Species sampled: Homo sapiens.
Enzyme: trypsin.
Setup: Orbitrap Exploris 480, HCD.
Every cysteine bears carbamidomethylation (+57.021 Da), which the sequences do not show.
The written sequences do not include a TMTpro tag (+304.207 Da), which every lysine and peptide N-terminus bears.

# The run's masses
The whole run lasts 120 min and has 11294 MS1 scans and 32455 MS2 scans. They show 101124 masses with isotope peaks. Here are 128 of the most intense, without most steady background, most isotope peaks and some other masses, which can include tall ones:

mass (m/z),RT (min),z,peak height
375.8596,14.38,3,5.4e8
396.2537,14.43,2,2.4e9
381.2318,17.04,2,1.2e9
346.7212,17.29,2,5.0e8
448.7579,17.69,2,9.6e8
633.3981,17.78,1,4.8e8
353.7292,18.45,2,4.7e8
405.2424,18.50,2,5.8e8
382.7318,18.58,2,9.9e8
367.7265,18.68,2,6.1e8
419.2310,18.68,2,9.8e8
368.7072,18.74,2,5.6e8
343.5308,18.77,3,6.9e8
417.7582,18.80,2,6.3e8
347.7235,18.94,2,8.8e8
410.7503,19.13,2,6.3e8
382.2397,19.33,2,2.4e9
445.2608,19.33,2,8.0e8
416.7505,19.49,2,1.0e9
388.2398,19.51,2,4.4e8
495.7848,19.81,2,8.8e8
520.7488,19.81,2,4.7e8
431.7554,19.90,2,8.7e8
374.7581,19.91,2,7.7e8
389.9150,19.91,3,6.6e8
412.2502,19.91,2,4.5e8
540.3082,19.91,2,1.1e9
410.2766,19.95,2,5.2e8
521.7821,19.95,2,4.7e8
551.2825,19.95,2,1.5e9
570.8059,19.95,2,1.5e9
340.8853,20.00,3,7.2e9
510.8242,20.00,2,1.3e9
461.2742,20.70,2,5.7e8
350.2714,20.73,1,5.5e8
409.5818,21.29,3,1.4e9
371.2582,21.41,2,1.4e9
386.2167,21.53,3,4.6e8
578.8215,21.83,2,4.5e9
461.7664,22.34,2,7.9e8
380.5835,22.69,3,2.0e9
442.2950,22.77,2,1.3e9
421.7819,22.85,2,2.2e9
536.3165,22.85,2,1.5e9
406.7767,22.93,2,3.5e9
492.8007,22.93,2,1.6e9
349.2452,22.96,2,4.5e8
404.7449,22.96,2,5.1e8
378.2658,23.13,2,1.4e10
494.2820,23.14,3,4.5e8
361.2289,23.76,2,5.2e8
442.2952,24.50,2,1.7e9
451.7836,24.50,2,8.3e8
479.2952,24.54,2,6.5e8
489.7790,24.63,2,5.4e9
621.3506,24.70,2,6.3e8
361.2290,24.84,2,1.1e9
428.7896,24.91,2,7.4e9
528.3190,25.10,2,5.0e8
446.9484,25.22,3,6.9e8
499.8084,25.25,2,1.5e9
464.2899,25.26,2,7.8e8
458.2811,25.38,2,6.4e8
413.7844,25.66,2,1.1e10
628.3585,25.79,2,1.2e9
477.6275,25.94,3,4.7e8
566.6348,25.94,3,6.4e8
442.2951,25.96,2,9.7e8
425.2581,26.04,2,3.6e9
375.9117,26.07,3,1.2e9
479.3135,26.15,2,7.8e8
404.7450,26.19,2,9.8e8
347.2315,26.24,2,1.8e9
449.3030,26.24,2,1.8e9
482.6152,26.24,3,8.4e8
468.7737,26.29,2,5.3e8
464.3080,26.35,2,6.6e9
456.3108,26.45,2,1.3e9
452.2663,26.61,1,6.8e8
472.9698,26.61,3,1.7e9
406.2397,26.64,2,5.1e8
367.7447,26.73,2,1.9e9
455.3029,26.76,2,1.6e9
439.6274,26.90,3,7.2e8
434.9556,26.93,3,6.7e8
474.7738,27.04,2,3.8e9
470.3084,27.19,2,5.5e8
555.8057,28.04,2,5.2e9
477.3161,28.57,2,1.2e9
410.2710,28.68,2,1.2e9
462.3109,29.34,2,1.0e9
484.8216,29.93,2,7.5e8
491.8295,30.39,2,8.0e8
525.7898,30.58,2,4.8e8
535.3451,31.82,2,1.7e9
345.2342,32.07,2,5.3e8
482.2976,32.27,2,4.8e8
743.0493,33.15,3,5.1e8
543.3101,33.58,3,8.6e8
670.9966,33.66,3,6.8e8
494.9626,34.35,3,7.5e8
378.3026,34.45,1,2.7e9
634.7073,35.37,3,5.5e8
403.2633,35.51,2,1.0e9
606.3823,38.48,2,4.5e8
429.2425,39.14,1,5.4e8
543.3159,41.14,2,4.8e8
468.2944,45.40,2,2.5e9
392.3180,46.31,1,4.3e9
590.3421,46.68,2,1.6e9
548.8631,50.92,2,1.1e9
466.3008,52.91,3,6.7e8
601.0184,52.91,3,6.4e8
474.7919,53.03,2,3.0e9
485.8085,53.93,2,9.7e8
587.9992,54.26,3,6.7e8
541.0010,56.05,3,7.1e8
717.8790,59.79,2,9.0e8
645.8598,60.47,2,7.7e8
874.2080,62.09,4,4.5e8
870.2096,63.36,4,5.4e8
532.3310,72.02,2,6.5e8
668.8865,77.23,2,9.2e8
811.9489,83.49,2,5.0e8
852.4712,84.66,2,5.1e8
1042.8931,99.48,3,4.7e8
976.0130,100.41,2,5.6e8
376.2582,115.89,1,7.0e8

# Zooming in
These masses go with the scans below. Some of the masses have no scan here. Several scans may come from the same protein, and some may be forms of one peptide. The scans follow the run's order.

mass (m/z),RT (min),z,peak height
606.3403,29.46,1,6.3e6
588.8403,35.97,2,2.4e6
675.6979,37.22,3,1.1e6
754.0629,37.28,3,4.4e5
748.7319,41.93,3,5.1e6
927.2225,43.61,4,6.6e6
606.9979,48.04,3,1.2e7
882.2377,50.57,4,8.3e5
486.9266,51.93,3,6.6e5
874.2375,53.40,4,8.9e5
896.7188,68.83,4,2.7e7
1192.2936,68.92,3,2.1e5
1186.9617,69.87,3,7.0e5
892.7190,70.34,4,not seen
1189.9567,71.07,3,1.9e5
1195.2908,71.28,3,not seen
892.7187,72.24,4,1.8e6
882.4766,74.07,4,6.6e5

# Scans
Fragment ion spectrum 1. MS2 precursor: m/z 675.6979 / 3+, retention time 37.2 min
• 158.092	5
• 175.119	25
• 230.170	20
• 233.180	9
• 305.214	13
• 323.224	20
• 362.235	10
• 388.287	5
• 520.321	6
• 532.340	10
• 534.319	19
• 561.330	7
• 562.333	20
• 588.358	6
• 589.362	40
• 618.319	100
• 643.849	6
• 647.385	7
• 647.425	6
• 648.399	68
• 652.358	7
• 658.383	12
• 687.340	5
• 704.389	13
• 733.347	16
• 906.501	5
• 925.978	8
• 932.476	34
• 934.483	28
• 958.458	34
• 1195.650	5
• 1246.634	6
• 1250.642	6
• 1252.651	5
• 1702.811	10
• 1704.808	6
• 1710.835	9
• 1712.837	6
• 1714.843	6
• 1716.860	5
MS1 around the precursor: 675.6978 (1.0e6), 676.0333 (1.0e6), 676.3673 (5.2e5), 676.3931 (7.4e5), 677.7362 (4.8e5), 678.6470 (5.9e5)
Interpretation: GESGKPGAN(+0.98)GLSGER
Confidence in the match: probable, 85%
Protein: Collagen alpha-1(III) chain (COL3A1, P02461)
Peak labels:
• 158.092	5 y1-17
• 175.119	25 y1
• 230.170	20 unknown
• 233.180	9 unknown
• 305.214	13 cleaved tag
• 323.224	20 unknown
• 362.235	10 b1
• 388.287	5 unknown
• 520.321	6 unknown
• 532.340	10 unknown
• 534.319	19 b5^2
• 561.330	7 unknown
• 562.333	20 unknown
• 588.358	6 unknown
• 589.362	40 unknown
• 618.319	100 y6
• 643.849	6 unknown
• 647.385	7 unknown
• 647.425	6 unknown
• 648.399	68 unknown
• 652.358	7 unknown
• 658.383	12 unknown
• 687.340	5 unknown
• 704.389	13 b9^2
• 733.347	16 y7
• 906.501	5 unknown
• 925.978	8 unknown
• 932.476	34 unknown
• 934.483	28 unknown
• 958.458	34 y10
• 1195.650	5 unknown
• 1246.634	6 unknown
• 1250.642	6 unknown
• 1252.651	5 unknown
• 1702.811	10 unknown
• 1704.808	6 unknown
• 1710.835	9 unknown
• 1712.837	6 unknown
• 1714.843	6 unknown
• 1716.860	5 unknown

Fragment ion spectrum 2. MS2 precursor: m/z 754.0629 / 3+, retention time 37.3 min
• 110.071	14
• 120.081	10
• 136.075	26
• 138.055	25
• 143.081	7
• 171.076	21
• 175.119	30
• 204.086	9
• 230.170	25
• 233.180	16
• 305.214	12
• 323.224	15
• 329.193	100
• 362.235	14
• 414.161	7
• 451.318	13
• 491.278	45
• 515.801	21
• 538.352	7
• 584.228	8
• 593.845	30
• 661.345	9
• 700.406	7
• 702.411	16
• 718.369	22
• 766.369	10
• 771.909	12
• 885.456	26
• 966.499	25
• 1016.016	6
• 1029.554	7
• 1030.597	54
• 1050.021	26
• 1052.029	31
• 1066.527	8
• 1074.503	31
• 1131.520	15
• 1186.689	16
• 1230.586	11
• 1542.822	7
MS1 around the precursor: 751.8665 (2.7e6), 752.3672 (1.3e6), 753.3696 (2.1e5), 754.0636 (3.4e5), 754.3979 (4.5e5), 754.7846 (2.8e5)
Interpretation: GEP(+15.99)GGP(+15.99)GADGVPGKDGPR
Confidence in the match: favoured, 75%
Protein: Collagen alpha-1(III) chain (COL3A1, P02461), if the peptide is right
Peak labels:
• 110.071	14 unknown
• 120.081	10 unknown
• 136.075	26 unknown
• 138.055	25 unknown
• 143.081	7 int(P(+15.99)G-28)
• 171.076	21 int(P(+15.99)G)
• 175.119	30 y1
• 204.086	9 unknown
• 230.170	25 unknown
• 233.180	16 unknown
• 305.214	12 cleaved tag
• 323.224	15 unknown
• 329.193	100 y3
• 362.235	14 b1
• 414.161	7 int(P(+15.99)GADG)
• 451.318	13 unknown
• 491.278	45 b2
• 515.801	21 y7^2
• 538.352	7 unknown
• 584.228	8 unknown
• 593.845	30 y9^2
• 661.345	9 b4
• 700.406	7 unknown
• 702.411	16 int(PGKD)
• 718.369	22 b5
• 766.369	10 unknown
• 771.909	12 y13^2
• 885.456	26 y16^2
• 966.499	25 b15^2
• 1016.016	6 unknown
• 1029.554	7 unknown
• 1030.597	54 y7
• 1050.021	26 unknown
• 1052.029	31 unknown
• 1066.527	8 unknown
• 1074.503	31 b9
• 1131.520	15 b10
• 1186.689	16 y9
• 1230.586	11 b11
• 1542.822	7 y13

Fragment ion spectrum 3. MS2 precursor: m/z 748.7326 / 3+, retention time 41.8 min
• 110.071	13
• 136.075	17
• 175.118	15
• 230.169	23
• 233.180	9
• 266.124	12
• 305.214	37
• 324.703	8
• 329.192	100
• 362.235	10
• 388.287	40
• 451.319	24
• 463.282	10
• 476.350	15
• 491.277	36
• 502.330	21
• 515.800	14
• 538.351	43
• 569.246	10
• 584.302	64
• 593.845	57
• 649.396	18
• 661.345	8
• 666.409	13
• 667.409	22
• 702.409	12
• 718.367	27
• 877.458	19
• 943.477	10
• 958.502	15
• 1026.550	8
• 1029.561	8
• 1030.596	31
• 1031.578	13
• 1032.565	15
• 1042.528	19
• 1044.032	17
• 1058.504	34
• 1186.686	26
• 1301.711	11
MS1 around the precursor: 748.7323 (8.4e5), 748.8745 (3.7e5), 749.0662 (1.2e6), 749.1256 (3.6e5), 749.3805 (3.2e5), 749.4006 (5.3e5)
Interpretation: GEP(+15.99)GGPGADGVPGKDGPR
Confidence in the match: favoured, 75%
Protein: Collagen alpha-1(III) chain (COL3A1, P02461), if the peptide is right
Peak labels:
• 110.071	13 unknown
• 136.075	17 unknown
• 175.118	15 y1
• 230.169	23 unknown
• 233.180	9 unknown
• 266.124	12 unknown
• 305.214	37 cleaved tag
• 324.703	8 unknown
• 329.192	100 y3
• 362.235	10 b1
• 388.287	40 unknown
• 451.319	24 unknown
• 463.282	10 a2
• 476.350	15 unknown
• 491.277	36 b2
• 502.330	21 unknown
• 515.800	14 y7^2
• 538.351	43 unknown
• 569.246	10 unknown
• 584.302	64 unknown
• 593.845	57 y9^2
• 649.396	18 unknown
• 661.345	8 b4
• 666.409	13 unknown
• 667.409	22 unknown
• 702.409	12 int(PGKD)
• 718.367	27 b5
• 877.458	19 y16^2
• 943.477	10 b8
• 958.502	15 b15^2
• 1026.550	8 unknown
• 1029.561	8 unknown
• 1030.596	31 y7
• 1031.578	13 unknown
• 1032.565	15 unknown
• 1042.528	19 unknown
• 1044.032	17 unknown
• 1058.504	34 b9
• 1186.686	26 y9
• 1301.711	11 y10

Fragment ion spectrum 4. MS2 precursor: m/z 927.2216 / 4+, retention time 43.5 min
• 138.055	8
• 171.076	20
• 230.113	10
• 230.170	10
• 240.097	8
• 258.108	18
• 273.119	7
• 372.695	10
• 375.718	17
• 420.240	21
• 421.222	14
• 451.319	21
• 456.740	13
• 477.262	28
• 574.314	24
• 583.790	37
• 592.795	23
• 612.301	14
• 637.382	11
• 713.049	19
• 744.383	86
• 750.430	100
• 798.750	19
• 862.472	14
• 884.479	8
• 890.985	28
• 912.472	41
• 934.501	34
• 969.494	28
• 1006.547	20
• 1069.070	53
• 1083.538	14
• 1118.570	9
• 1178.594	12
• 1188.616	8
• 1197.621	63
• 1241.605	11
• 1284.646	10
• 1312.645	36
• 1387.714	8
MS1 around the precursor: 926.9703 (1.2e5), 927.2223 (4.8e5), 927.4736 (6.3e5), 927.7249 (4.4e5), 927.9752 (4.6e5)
Interpretation: DGPP(+15.99)GPAGNTGAP(+15.99)GSP(+15.99)GVSGP(+15.99)KGDAGQP(+15.99)GEK
Confidence in the match: favoured, 75%
Protein: Collagen alpha-1(III) chain (COL3A1, P02461), if the peptide is right
Peak labels:
• 138.055	8 unknown
• 171.076	20 int(P(+15.99)G)
• 230.113	10 int(TGA)
• 230.170	10 unknown
• 240.097	8 int(P(+15.99)GS-18)
• 258.108	18 int(P(+15.99)GS)
• 273.119	7 int(GNT)
• 372.695	10 unknown
• 375.718	17 y4^2
• 420.240	21 b1
• 421.222	14 unknown
• 451.319	21 y1
• 456.740	13 unknown
• 477.262	28 b2
• 574.314	24 b3
• 583.790	37 unknown
• 592.795	23 unknown
• 612.301	14 unknown
• 637.382	11 y3
• 713.049	19 y16^3
• 744.383	86 b5
• 750.430	100 y4
• 798.750	19 y19^3
• 862.472	14 y11^2
• 884.479	8 a7
• 890.985	28 y12^2
• 912.472	41 b7
• 934.501	34 y13^2
• 969.494	28 b8
• 1006.547	20 y7
• 1069.070	53 y16^2
• 1083.538	14 b9
• 1118.570	9 unknown
• 1178.594	12 y9
• 1188.616	8 y19-18^2
• 1197.621	63 y19^2
• 1241.605	11 b11
• 1284.646	10 b23-17^2
• 1312.645	36 b12
• 1387.714	8 unknown

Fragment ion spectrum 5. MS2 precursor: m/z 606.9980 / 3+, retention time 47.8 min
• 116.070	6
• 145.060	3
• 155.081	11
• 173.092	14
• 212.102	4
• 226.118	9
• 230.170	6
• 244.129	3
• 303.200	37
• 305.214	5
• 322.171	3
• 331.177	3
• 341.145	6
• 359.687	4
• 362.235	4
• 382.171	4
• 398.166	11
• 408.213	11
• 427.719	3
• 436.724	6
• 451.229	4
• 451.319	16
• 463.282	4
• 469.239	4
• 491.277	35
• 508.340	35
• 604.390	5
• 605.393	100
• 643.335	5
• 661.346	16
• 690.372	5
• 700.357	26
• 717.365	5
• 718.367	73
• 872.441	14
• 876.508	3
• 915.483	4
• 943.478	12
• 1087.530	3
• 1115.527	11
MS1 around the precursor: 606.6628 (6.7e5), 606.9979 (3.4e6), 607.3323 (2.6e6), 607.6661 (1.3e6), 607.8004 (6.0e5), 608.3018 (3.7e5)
Interpretation: GEP(+15.99)GGPGADGVPGK
Confidence in the match: favoured, 75%
Protein: Collagen alpha-1(III) chain (COL3A1, P02461), if the peptide is right
Peak labels:
• 116.070	6 unknown
• 145.060	3 unknown
• 155.081	11 int(GP)
• 173.092	14 unknown
• 212.102	4 int(GGP)
• 226.118	9 int(PGA)
• 230.170	6 unknown
• 244.129	3 unknown
• 303.200	37 y3^2
• 305.214	5 cleaved tag
• 322.171	3 unknown
• 331.177	3 unknown
• 341.145	6 int(PGAD)
• 359.687	4 unknown
• 362.235	4 b1
• 382.171	4 int(P(+15.99)GGPG)
• 398.166	11 int(PGADG)
• 408.213	11 unknown
• 427.719	3 unknown
• 436.724	6 unknown
• 451.229	4 unknown
• 451.319	16 y1
• 463.282	4 a2
• 469.239	4 unknown
• 491.277	35 b2
• 508.340	35 y2
• 604.390	5 unknown
• 605.393	100 y3
• 643.335	5 b4-18
• 661.346	16 b4
• 690.372	5 a5
• 700.357	26 b5-18
• 717.365	5 unknown
• 718.367	73 b5
• 872.441	14 b7
• 876.508	3 y6
• 915.483	4 a8
• 943.478	12 b8
• 1087.530	3 a10
• 1115.527	11 b10

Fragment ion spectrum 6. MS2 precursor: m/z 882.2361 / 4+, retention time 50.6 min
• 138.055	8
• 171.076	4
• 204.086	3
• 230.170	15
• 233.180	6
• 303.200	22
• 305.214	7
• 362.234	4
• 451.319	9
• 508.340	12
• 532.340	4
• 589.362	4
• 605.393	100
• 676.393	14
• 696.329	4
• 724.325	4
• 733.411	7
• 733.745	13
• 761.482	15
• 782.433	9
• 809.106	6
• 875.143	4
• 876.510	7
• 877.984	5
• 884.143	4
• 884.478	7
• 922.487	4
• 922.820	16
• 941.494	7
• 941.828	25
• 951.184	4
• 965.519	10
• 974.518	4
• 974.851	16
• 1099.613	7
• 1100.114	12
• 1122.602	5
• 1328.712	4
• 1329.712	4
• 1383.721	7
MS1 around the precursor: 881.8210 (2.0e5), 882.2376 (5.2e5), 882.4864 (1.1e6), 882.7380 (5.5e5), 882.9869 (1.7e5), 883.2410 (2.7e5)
Interpretation: no confident match

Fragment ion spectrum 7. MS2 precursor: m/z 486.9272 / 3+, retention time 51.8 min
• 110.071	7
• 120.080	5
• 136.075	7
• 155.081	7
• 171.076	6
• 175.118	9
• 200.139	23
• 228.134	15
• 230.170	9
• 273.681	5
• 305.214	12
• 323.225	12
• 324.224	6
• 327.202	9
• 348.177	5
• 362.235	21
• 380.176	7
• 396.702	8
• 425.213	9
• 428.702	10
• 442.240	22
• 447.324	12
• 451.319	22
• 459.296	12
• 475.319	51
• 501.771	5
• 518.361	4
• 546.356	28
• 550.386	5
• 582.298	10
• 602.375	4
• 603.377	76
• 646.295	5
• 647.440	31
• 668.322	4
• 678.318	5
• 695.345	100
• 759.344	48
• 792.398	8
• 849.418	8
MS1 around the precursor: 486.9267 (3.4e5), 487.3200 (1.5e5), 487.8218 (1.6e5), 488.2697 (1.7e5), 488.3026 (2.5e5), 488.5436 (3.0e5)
Interpretation: GLAGPP(+15.99)GM(+15.99)P(+15.99)GPR
Confidence in the match: favoured, 70%
Protein: Collagen alpha-1(III) chain (COL3A1, P02461), if the peptide is right
Peak labels:
• 110.071	7 unknown
• 120.080	5 unknown
• 136.075	7 unknown
• 155.081	7 int(GP)
• 171.076	6 int(P(+15.99)G)
• 175.118	9 y1
• 200.139	23 unknown
• 228.134	15 unknown
• 230.170	9 unknown
• 273.681	5 unknown
• 305.214	12 cleaved tag
• 323.225	12 unknown
• 324.224	6 unknown
• 327.202	9 unknown
• 348.177	5 y7-64^2
• 362.235	21 b1
• 380.176	7 y7^2
• 396.702	8 y8-64^2
• 425.213	9 y4-17
• 428.702	10 y8^2
• 442.240	22 y4
• 447.324	12 a2
• 451.319	22 unknown
• 459.296	12 unknown
• 475.319	51 b2
• 501.771	5 unknown
• 518.361	4 a3
• 546.356	28 b3
• 550.386	5 unknown
• 582.298	10 y6-64
• 602.375	4 unknown
• 603.377	76 b4
• 646.295	5 y6
• 647.440	31 unknown
• 668.322	4 unknown
• 678.318	5 unknown
• 695.345	100 y7-64
• 759.344	48 y7
• 792.398	8 y8-64
• 849.418	8 y9-64

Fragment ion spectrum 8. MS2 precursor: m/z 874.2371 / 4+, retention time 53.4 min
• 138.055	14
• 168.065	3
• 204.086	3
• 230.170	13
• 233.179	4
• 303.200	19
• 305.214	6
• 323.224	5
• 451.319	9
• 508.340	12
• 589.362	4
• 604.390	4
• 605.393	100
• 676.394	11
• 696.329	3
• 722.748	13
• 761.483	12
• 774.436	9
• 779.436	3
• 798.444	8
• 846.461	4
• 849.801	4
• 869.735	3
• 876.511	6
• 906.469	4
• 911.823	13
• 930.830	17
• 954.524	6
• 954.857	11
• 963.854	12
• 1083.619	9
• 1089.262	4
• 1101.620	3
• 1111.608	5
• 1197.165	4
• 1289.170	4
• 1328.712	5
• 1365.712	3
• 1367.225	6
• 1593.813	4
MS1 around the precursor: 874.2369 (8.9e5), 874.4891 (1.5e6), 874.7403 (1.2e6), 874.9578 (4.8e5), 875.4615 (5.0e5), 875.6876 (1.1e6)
Interpretation: GGLGSP(+15.99)GPKGDKGEP(+15.99)GGPGADGVPGK
Confidence in the match: favoured, 70%
Protein: Collagen alpha-1(III) chain (COL3A1, P02461), if the peptide is right
Peak labels:
• 138.055	14 unknown
• 168.065	3 unknown
• 204.086	3 unknown
• 230.170	13 unknown
• 233.179	4 unknown
• 303.200	19 y3^2
• 305.214	6 cleaved tag
• 323.224	5 unknown
• 451.319	9 y1
• 508.340	12 y2
• 589.362	4 b4
• 604.390	4 unknown
• 605.393	100 y3
• 676.394	11 b5
• 696.329	3 unknown
• 722.748	13 b14^3
• 761.483	12 y5
• 774.436	9 b11^2
• 779.436	3 b16^3
• 798.444	8 b17^3
• 846.461	4 b7
• 849.801	4 b19^3
• 869.735	3 p-18^4
• 876.511	6 y6
• 906.469	4 unknown
• 911.823	13 b21^3
• 930.830	17 b22^3
• 954.524	6 unknown
• 954.857	11 unknown
• 963.854	12 b23^3
• 1083.619	9 b14^2
• 1089.262	4 unknown
• 1101.620	3 y9
• 1111.608	5 unknown
• 1197.165	4 b17^2
• 1289.170	4 unknown
• 1328.712	5 y12
• 1365.712	3 unknown
• 1367.225	6 b21^2
• 1593.813	4 unknown

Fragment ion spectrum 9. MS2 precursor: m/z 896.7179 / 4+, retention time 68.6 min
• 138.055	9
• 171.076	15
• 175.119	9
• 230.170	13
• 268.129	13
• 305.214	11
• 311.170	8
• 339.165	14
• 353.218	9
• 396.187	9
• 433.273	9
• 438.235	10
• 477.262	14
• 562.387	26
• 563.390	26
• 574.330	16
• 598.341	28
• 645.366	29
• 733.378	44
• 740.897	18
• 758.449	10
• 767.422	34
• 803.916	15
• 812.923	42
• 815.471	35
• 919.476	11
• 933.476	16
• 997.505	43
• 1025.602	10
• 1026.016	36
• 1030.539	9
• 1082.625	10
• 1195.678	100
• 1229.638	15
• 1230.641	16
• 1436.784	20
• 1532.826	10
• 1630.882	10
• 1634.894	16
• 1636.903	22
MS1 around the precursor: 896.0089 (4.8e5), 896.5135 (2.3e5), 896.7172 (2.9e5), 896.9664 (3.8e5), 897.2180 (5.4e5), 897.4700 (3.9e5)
Interpretation: no confident match

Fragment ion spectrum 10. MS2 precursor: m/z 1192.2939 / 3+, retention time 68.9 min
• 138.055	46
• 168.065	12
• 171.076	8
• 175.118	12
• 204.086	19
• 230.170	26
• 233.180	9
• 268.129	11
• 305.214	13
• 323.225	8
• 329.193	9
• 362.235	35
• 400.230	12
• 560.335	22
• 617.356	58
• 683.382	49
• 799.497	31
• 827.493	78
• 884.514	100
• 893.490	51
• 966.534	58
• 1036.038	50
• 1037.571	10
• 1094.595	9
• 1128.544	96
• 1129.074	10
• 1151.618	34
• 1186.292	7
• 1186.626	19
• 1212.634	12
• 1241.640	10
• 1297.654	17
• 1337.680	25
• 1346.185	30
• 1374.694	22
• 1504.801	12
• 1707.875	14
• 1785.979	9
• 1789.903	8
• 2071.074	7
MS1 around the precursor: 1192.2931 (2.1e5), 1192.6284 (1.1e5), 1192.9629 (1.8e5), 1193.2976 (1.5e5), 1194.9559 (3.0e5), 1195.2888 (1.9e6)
Interpretation: none found

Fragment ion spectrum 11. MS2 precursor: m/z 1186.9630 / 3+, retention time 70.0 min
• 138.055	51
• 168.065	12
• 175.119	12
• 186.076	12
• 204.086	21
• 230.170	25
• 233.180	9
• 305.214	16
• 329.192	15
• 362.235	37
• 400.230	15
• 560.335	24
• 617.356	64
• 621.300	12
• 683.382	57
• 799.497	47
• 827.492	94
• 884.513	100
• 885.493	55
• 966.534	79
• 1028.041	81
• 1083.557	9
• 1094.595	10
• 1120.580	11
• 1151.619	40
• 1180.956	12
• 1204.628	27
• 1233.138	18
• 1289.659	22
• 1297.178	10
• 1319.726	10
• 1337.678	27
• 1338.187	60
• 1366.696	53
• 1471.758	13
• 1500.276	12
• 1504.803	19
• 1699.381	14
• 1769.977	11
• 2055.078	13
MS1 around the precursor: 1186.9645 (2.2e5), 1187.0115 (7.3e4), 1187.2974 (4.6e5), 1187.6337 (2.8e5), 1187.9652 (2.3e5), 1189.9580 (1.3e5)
Interpretation: GPTGPIGPP(+15.99)GPAGQP(+15.99)GDKGEGGAP(+15.99)GLP(+15.99)GIAGPR
Confidence in the match: favoured, 70%
Protein: Collagen alpha-1(III) chain (COL3A1, P02461), if the peptide is right
Peak labels:
• 138.055	51 unknown
• 168.065	12 unknown
• 175.119	12 y1
• 186.076	12 unknown
• 204.086	21 unknown
• 230.170	25 unknown
• 233.180	9 unknown
• 305.214	16 cleaved tag
• 329.192	15 y3
• 362.235	37 b1
• 400.230	15 y4
• 560.335	24 b3
• 617.356	64 b4
• 621.300	12 unknown
• 683.382	57 y7
• 799.497	47 a6
• 827.492	94 b6
• 884.513	100 b7
• 885.493	55 y16^2
• 966.534	79 y10
• 1028.041	81 y19^2
• 1083.557	9 y20-17^2
• 1094.595	10 unknown
• 1120.580	11 y21^2
• 1151.619	40 unknown
• 1180.956	12 p-18^3
• 1204.628	27 b20^2
• 1233.138	18 b21^2
• 1289.659	22 y25^2
• 1297.178	10 b23^2
• 1319.726	10 b12
• 1337.678	27 y15
• 1338.187	60 y26^2
• 1366.696	53 y27^2
• 1471.758	13 y29^2
• 1500.276	12 y30^2
• 1504.803	19 b14
• 1699.381	14 unknown
• 1769.977	11 y16
• 2055.078	13 y19

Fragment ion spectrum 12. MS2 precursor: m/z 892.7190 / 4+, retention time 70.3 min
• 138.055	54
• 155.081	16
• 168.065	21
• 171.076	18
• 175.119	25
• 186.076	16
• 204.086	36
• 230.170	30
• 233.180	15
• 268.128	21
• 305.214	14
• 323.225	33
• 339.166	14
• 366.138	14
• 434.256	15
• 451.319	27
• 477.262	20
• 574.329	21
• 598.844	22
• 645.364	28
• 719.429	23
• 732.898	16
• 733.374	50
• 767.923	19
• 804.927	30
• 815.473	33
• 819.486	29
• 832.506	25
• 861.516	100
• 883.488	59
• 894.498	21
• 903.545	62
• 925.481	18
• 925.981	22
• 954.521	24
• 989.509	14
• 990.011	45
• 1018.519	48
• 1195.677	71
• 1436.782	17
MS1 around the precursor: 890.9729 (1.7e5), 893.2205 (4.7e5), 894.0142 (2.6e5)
Interpretation: GDAGQP(+15.99)GEKGSP(+15.99)GAQGPP(+15.99)GAP(+15.99)GPLGIAGITGAR
Confidence in the match: outside chance, 35%
Protein: Collagen alpha-1(III) chain (COL3A1, P02461), if the peptide is right
Peak labels:
• 138.055	54 unknown
• 155.081	16 unknown
• 168.065	21 unknown
• 171.076	18 unknown
• 175.119	25 y1
• 186.076	16 unknown
• 204.086	36 unknown
• 230.170	30 unknown
• 233.180	15 unknown
• 268.128	21 int(GPP(+15.99))
• 305.214	14 cleaved tag
• 323.225	33 unknown
• 339.166	14 int(PP(+15.99)GA)
• 366.138	14 unknown
• 434.256	15 unknown
• 451.319	27 unknown
• 477.262	20 b2
• 574.329	21 y6
• 598.844	22 unknown
• 645.364	28 y7
• 719.429	23 unknown
• 732.898	16 b9^2
• 733.374	50 b5
• 767.923	19 unknown
• 804.927	30 b11^2
• 815.473	33 y9
• 819.486	29 unknown
• 832.506	25 unknown
• 861.516	100 unknown
• 883.488	59 unknown
• 894.498	21 unknown
• 903.545	62 unknown
• 925.481	18 b14^2
• 925.981	22 b14^2+i
• 954.521	24 unknown
• 989.509	14 b15^2
• 990.011	45 unknown
• 1018.519	48 unknown
• 1195.677	71 y13
• 1436.782	17 y16

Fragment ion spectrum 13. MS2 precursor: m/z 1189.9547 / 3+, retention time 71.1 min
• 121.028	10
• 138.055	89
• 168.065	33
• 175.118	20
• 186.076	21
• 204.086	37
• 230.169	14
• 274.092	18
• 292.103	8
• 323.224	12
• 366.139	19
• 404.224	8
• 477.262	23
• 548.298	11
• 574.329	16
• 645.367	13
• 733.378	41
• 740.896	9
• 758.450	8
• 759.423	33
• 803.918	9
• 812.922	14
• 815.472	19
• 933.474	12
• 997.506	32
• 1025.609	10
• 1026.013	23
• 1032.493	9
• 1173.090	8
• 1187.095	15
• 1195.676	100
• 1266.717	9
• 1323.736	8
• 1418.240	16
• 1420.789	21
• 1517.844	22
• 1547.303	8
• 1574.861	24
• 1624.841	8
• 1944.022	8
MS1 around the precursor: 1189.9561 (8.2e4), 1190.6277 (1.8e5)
Interpretation: unidentified

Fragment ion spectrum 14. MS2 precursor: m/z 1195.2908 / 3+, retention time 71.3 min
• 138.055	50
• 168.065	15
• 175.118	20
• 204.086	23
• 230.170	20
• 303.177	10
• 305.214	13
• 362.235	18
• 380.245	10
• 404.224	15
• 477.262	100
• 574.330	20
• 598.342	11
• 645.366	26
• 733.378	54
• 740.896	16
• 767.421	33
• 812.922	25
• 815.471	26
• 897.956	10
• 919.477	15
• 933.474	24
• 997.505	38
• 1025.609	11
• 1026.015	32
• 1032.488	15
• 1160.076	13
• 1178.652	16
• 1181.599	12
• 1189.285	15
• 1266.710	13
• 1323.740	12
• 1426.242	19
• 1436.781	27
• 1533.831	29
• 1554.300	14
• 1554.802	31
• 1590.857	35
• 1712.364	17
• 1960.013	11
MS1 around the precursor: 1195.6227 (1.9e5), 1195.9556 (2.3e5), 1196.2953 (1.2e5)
Interpretation: not identified

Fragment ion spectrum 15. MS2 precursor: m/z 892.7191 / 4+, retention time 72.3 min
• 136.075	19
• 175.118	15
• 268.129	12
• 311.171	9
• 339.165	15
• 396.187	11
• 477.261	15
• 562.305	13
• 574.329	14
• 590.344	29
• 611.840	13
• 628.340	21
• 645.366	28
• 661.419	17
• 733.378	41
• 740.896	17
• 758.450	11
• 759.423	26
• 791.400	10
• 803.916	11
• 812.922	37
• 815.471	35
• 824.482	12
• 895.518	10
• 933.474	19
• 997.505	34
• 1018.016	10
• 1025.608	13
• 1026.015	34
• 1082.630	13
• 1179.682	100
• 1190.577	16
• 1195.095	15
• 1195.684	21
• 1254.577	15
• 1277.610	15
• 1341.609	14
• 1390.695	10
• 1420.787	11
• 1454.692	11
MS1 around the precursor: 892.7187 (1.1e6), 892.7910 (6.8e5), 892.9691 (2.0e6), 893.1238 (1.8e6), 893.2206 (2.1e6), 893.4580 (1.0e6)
Interpretation: not identified

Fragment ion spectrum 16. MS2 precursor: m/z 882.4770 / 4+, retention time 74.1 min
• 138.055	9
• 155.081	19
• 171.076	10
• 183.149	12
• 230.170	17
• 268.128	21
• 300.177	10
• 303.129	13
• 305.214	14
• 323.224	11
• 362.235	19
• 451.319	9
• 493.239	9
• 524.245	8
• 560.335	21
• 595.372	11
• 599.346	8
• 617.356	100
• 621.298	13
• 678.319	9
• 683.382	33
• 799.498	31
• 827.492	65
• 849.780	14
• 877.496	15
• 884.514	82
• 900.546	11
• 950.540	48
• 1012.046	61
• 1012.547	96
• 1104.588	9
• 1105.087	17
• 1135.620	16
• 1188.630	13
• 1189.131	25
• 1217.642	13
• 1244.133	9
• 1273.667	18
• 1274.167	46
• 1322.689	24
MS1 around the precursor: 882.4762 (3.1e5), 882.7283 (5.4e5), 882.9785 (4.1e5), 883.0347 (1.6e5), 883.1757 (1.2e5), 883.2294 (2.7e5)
Interpretation: GPTGPIGPP(+15.99)GPAGQPGDKGEGGAPGLP(+15.99)GIAGPR
Confidence in the match: outside chance, 35%
Protein: Collagen alpha-1(III) chain (COL3A1, P02461), if the peptide is right
Peak labels:
• 138.055	9 unknown
• 155.081	19 int(GP)
• 171.076	10 int(P(+15.99)G)
• 183.149	12 unknown
• 230.170	17 unknown
• 268.128	21 int(GPP(+15.99))
• 300.177	10 unknown
• 303.129	13 unknown
• 305.214	14 cleaved tag
• 323.224	11 unknown
• 362.235	19 b1
• 451.319	9 unknown
• 493.239	9 int(PP(+15.99)GPAG)
• 524.245	8 int(P(+15.99)GPAGQ)
• 560.335	21 b3
• 595.372	11 unknown
• 599.346	8 b4-18
• 617.356	100 b4
• 621.298	13 unknown
• 678.319	9 unknown
• 683.382	33 y7
• 799.498	31 a6
• 827.492	65 b6
• 849.780	14 unknown
• 877.496	15 y16^2
• 884.514	82 b7
• 900.546	11 unknown
• 950.540	48 y10
• 1012.046	61 y19^2
• 1012.547	96 y19^2+i
• 1104.588	9 y21^2
• 1105.087	17 y21^2+i
• 1135.620	16 y13
• 1188.630	13 y23^2
• 1189.131	25 y23^2+i
• 1217.642	13 unknown
• 1244.133	9 unknown
• 1273.667	18 y25^2
• 1274.167	46 y25^2+i
• 1322.689	24 unknown

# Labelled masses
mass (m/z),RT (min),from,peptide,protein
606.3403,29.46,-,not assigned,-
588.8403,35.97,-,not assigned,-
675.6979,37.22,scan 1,GESGKPGAN(+0.98)GLSGER,COL3A1
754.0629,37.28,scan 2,GEP(+15.99)GGP(+15.99)GADGVPGKDGPR (uncertain),"COL3A1, if the peptide is right"
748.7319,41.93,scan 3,GEP(+15.99)GGPGADGVPGKDGPR (uncertain),"COL3A1, if the peptide is right"
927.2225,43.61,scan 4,DGPP(+15.99)GPAGNTGAP(+15.99)GSP(+15.99)GVSGP(+15.99)KGDAGQP(+15.99)GEK (uncertain),"COL3A1, if the peptide is right"
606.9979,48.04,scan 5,GEP(+15.99)GGPGADGVPGK (uncertain),"COL3A1, if the peptide is right"
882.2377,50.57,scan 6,not assigned,-
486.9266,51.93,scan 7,GLAGPP(+15.99)GM(+15.99)P(+15.99)GPR (uncertain),"COL3A1, if the peptide is right"
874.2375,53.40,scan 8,GGLGSP(+15.99)GPKGDKGEP(+15.99)GGPGADGVPGK (uncertain),"COL3A1, if the peptide is right"
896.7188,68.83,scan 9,not assigned,-
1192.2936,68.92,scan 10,not assigned,-
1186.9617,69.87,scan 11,GPTGPIGPP(+15.99)GPAGQP(+15.99)GDKGEGGAP(+15.99)GLP(+15.99)GIAGPR (uncertain),"COL3A1, if the peptide is right"
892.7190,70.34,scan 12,GDAGQP(+15.99)GEKGSP(+15.99)GAQGPP(+15.99)GAP(+15.99)GPLGIAGITGAR (only a guess),"COL3A1, if the peptide is right"
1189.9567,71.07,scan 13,not assigned,-
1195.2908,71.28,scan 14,not assigned,-
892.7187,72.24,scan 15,not assigned,-
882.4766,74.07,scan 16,GPTGPIGPP(+15.99)GPAGQPGDKGEGGAPGLP(+15.99)GIAGPR (only a guess),"COL3A1, if the peptide is right"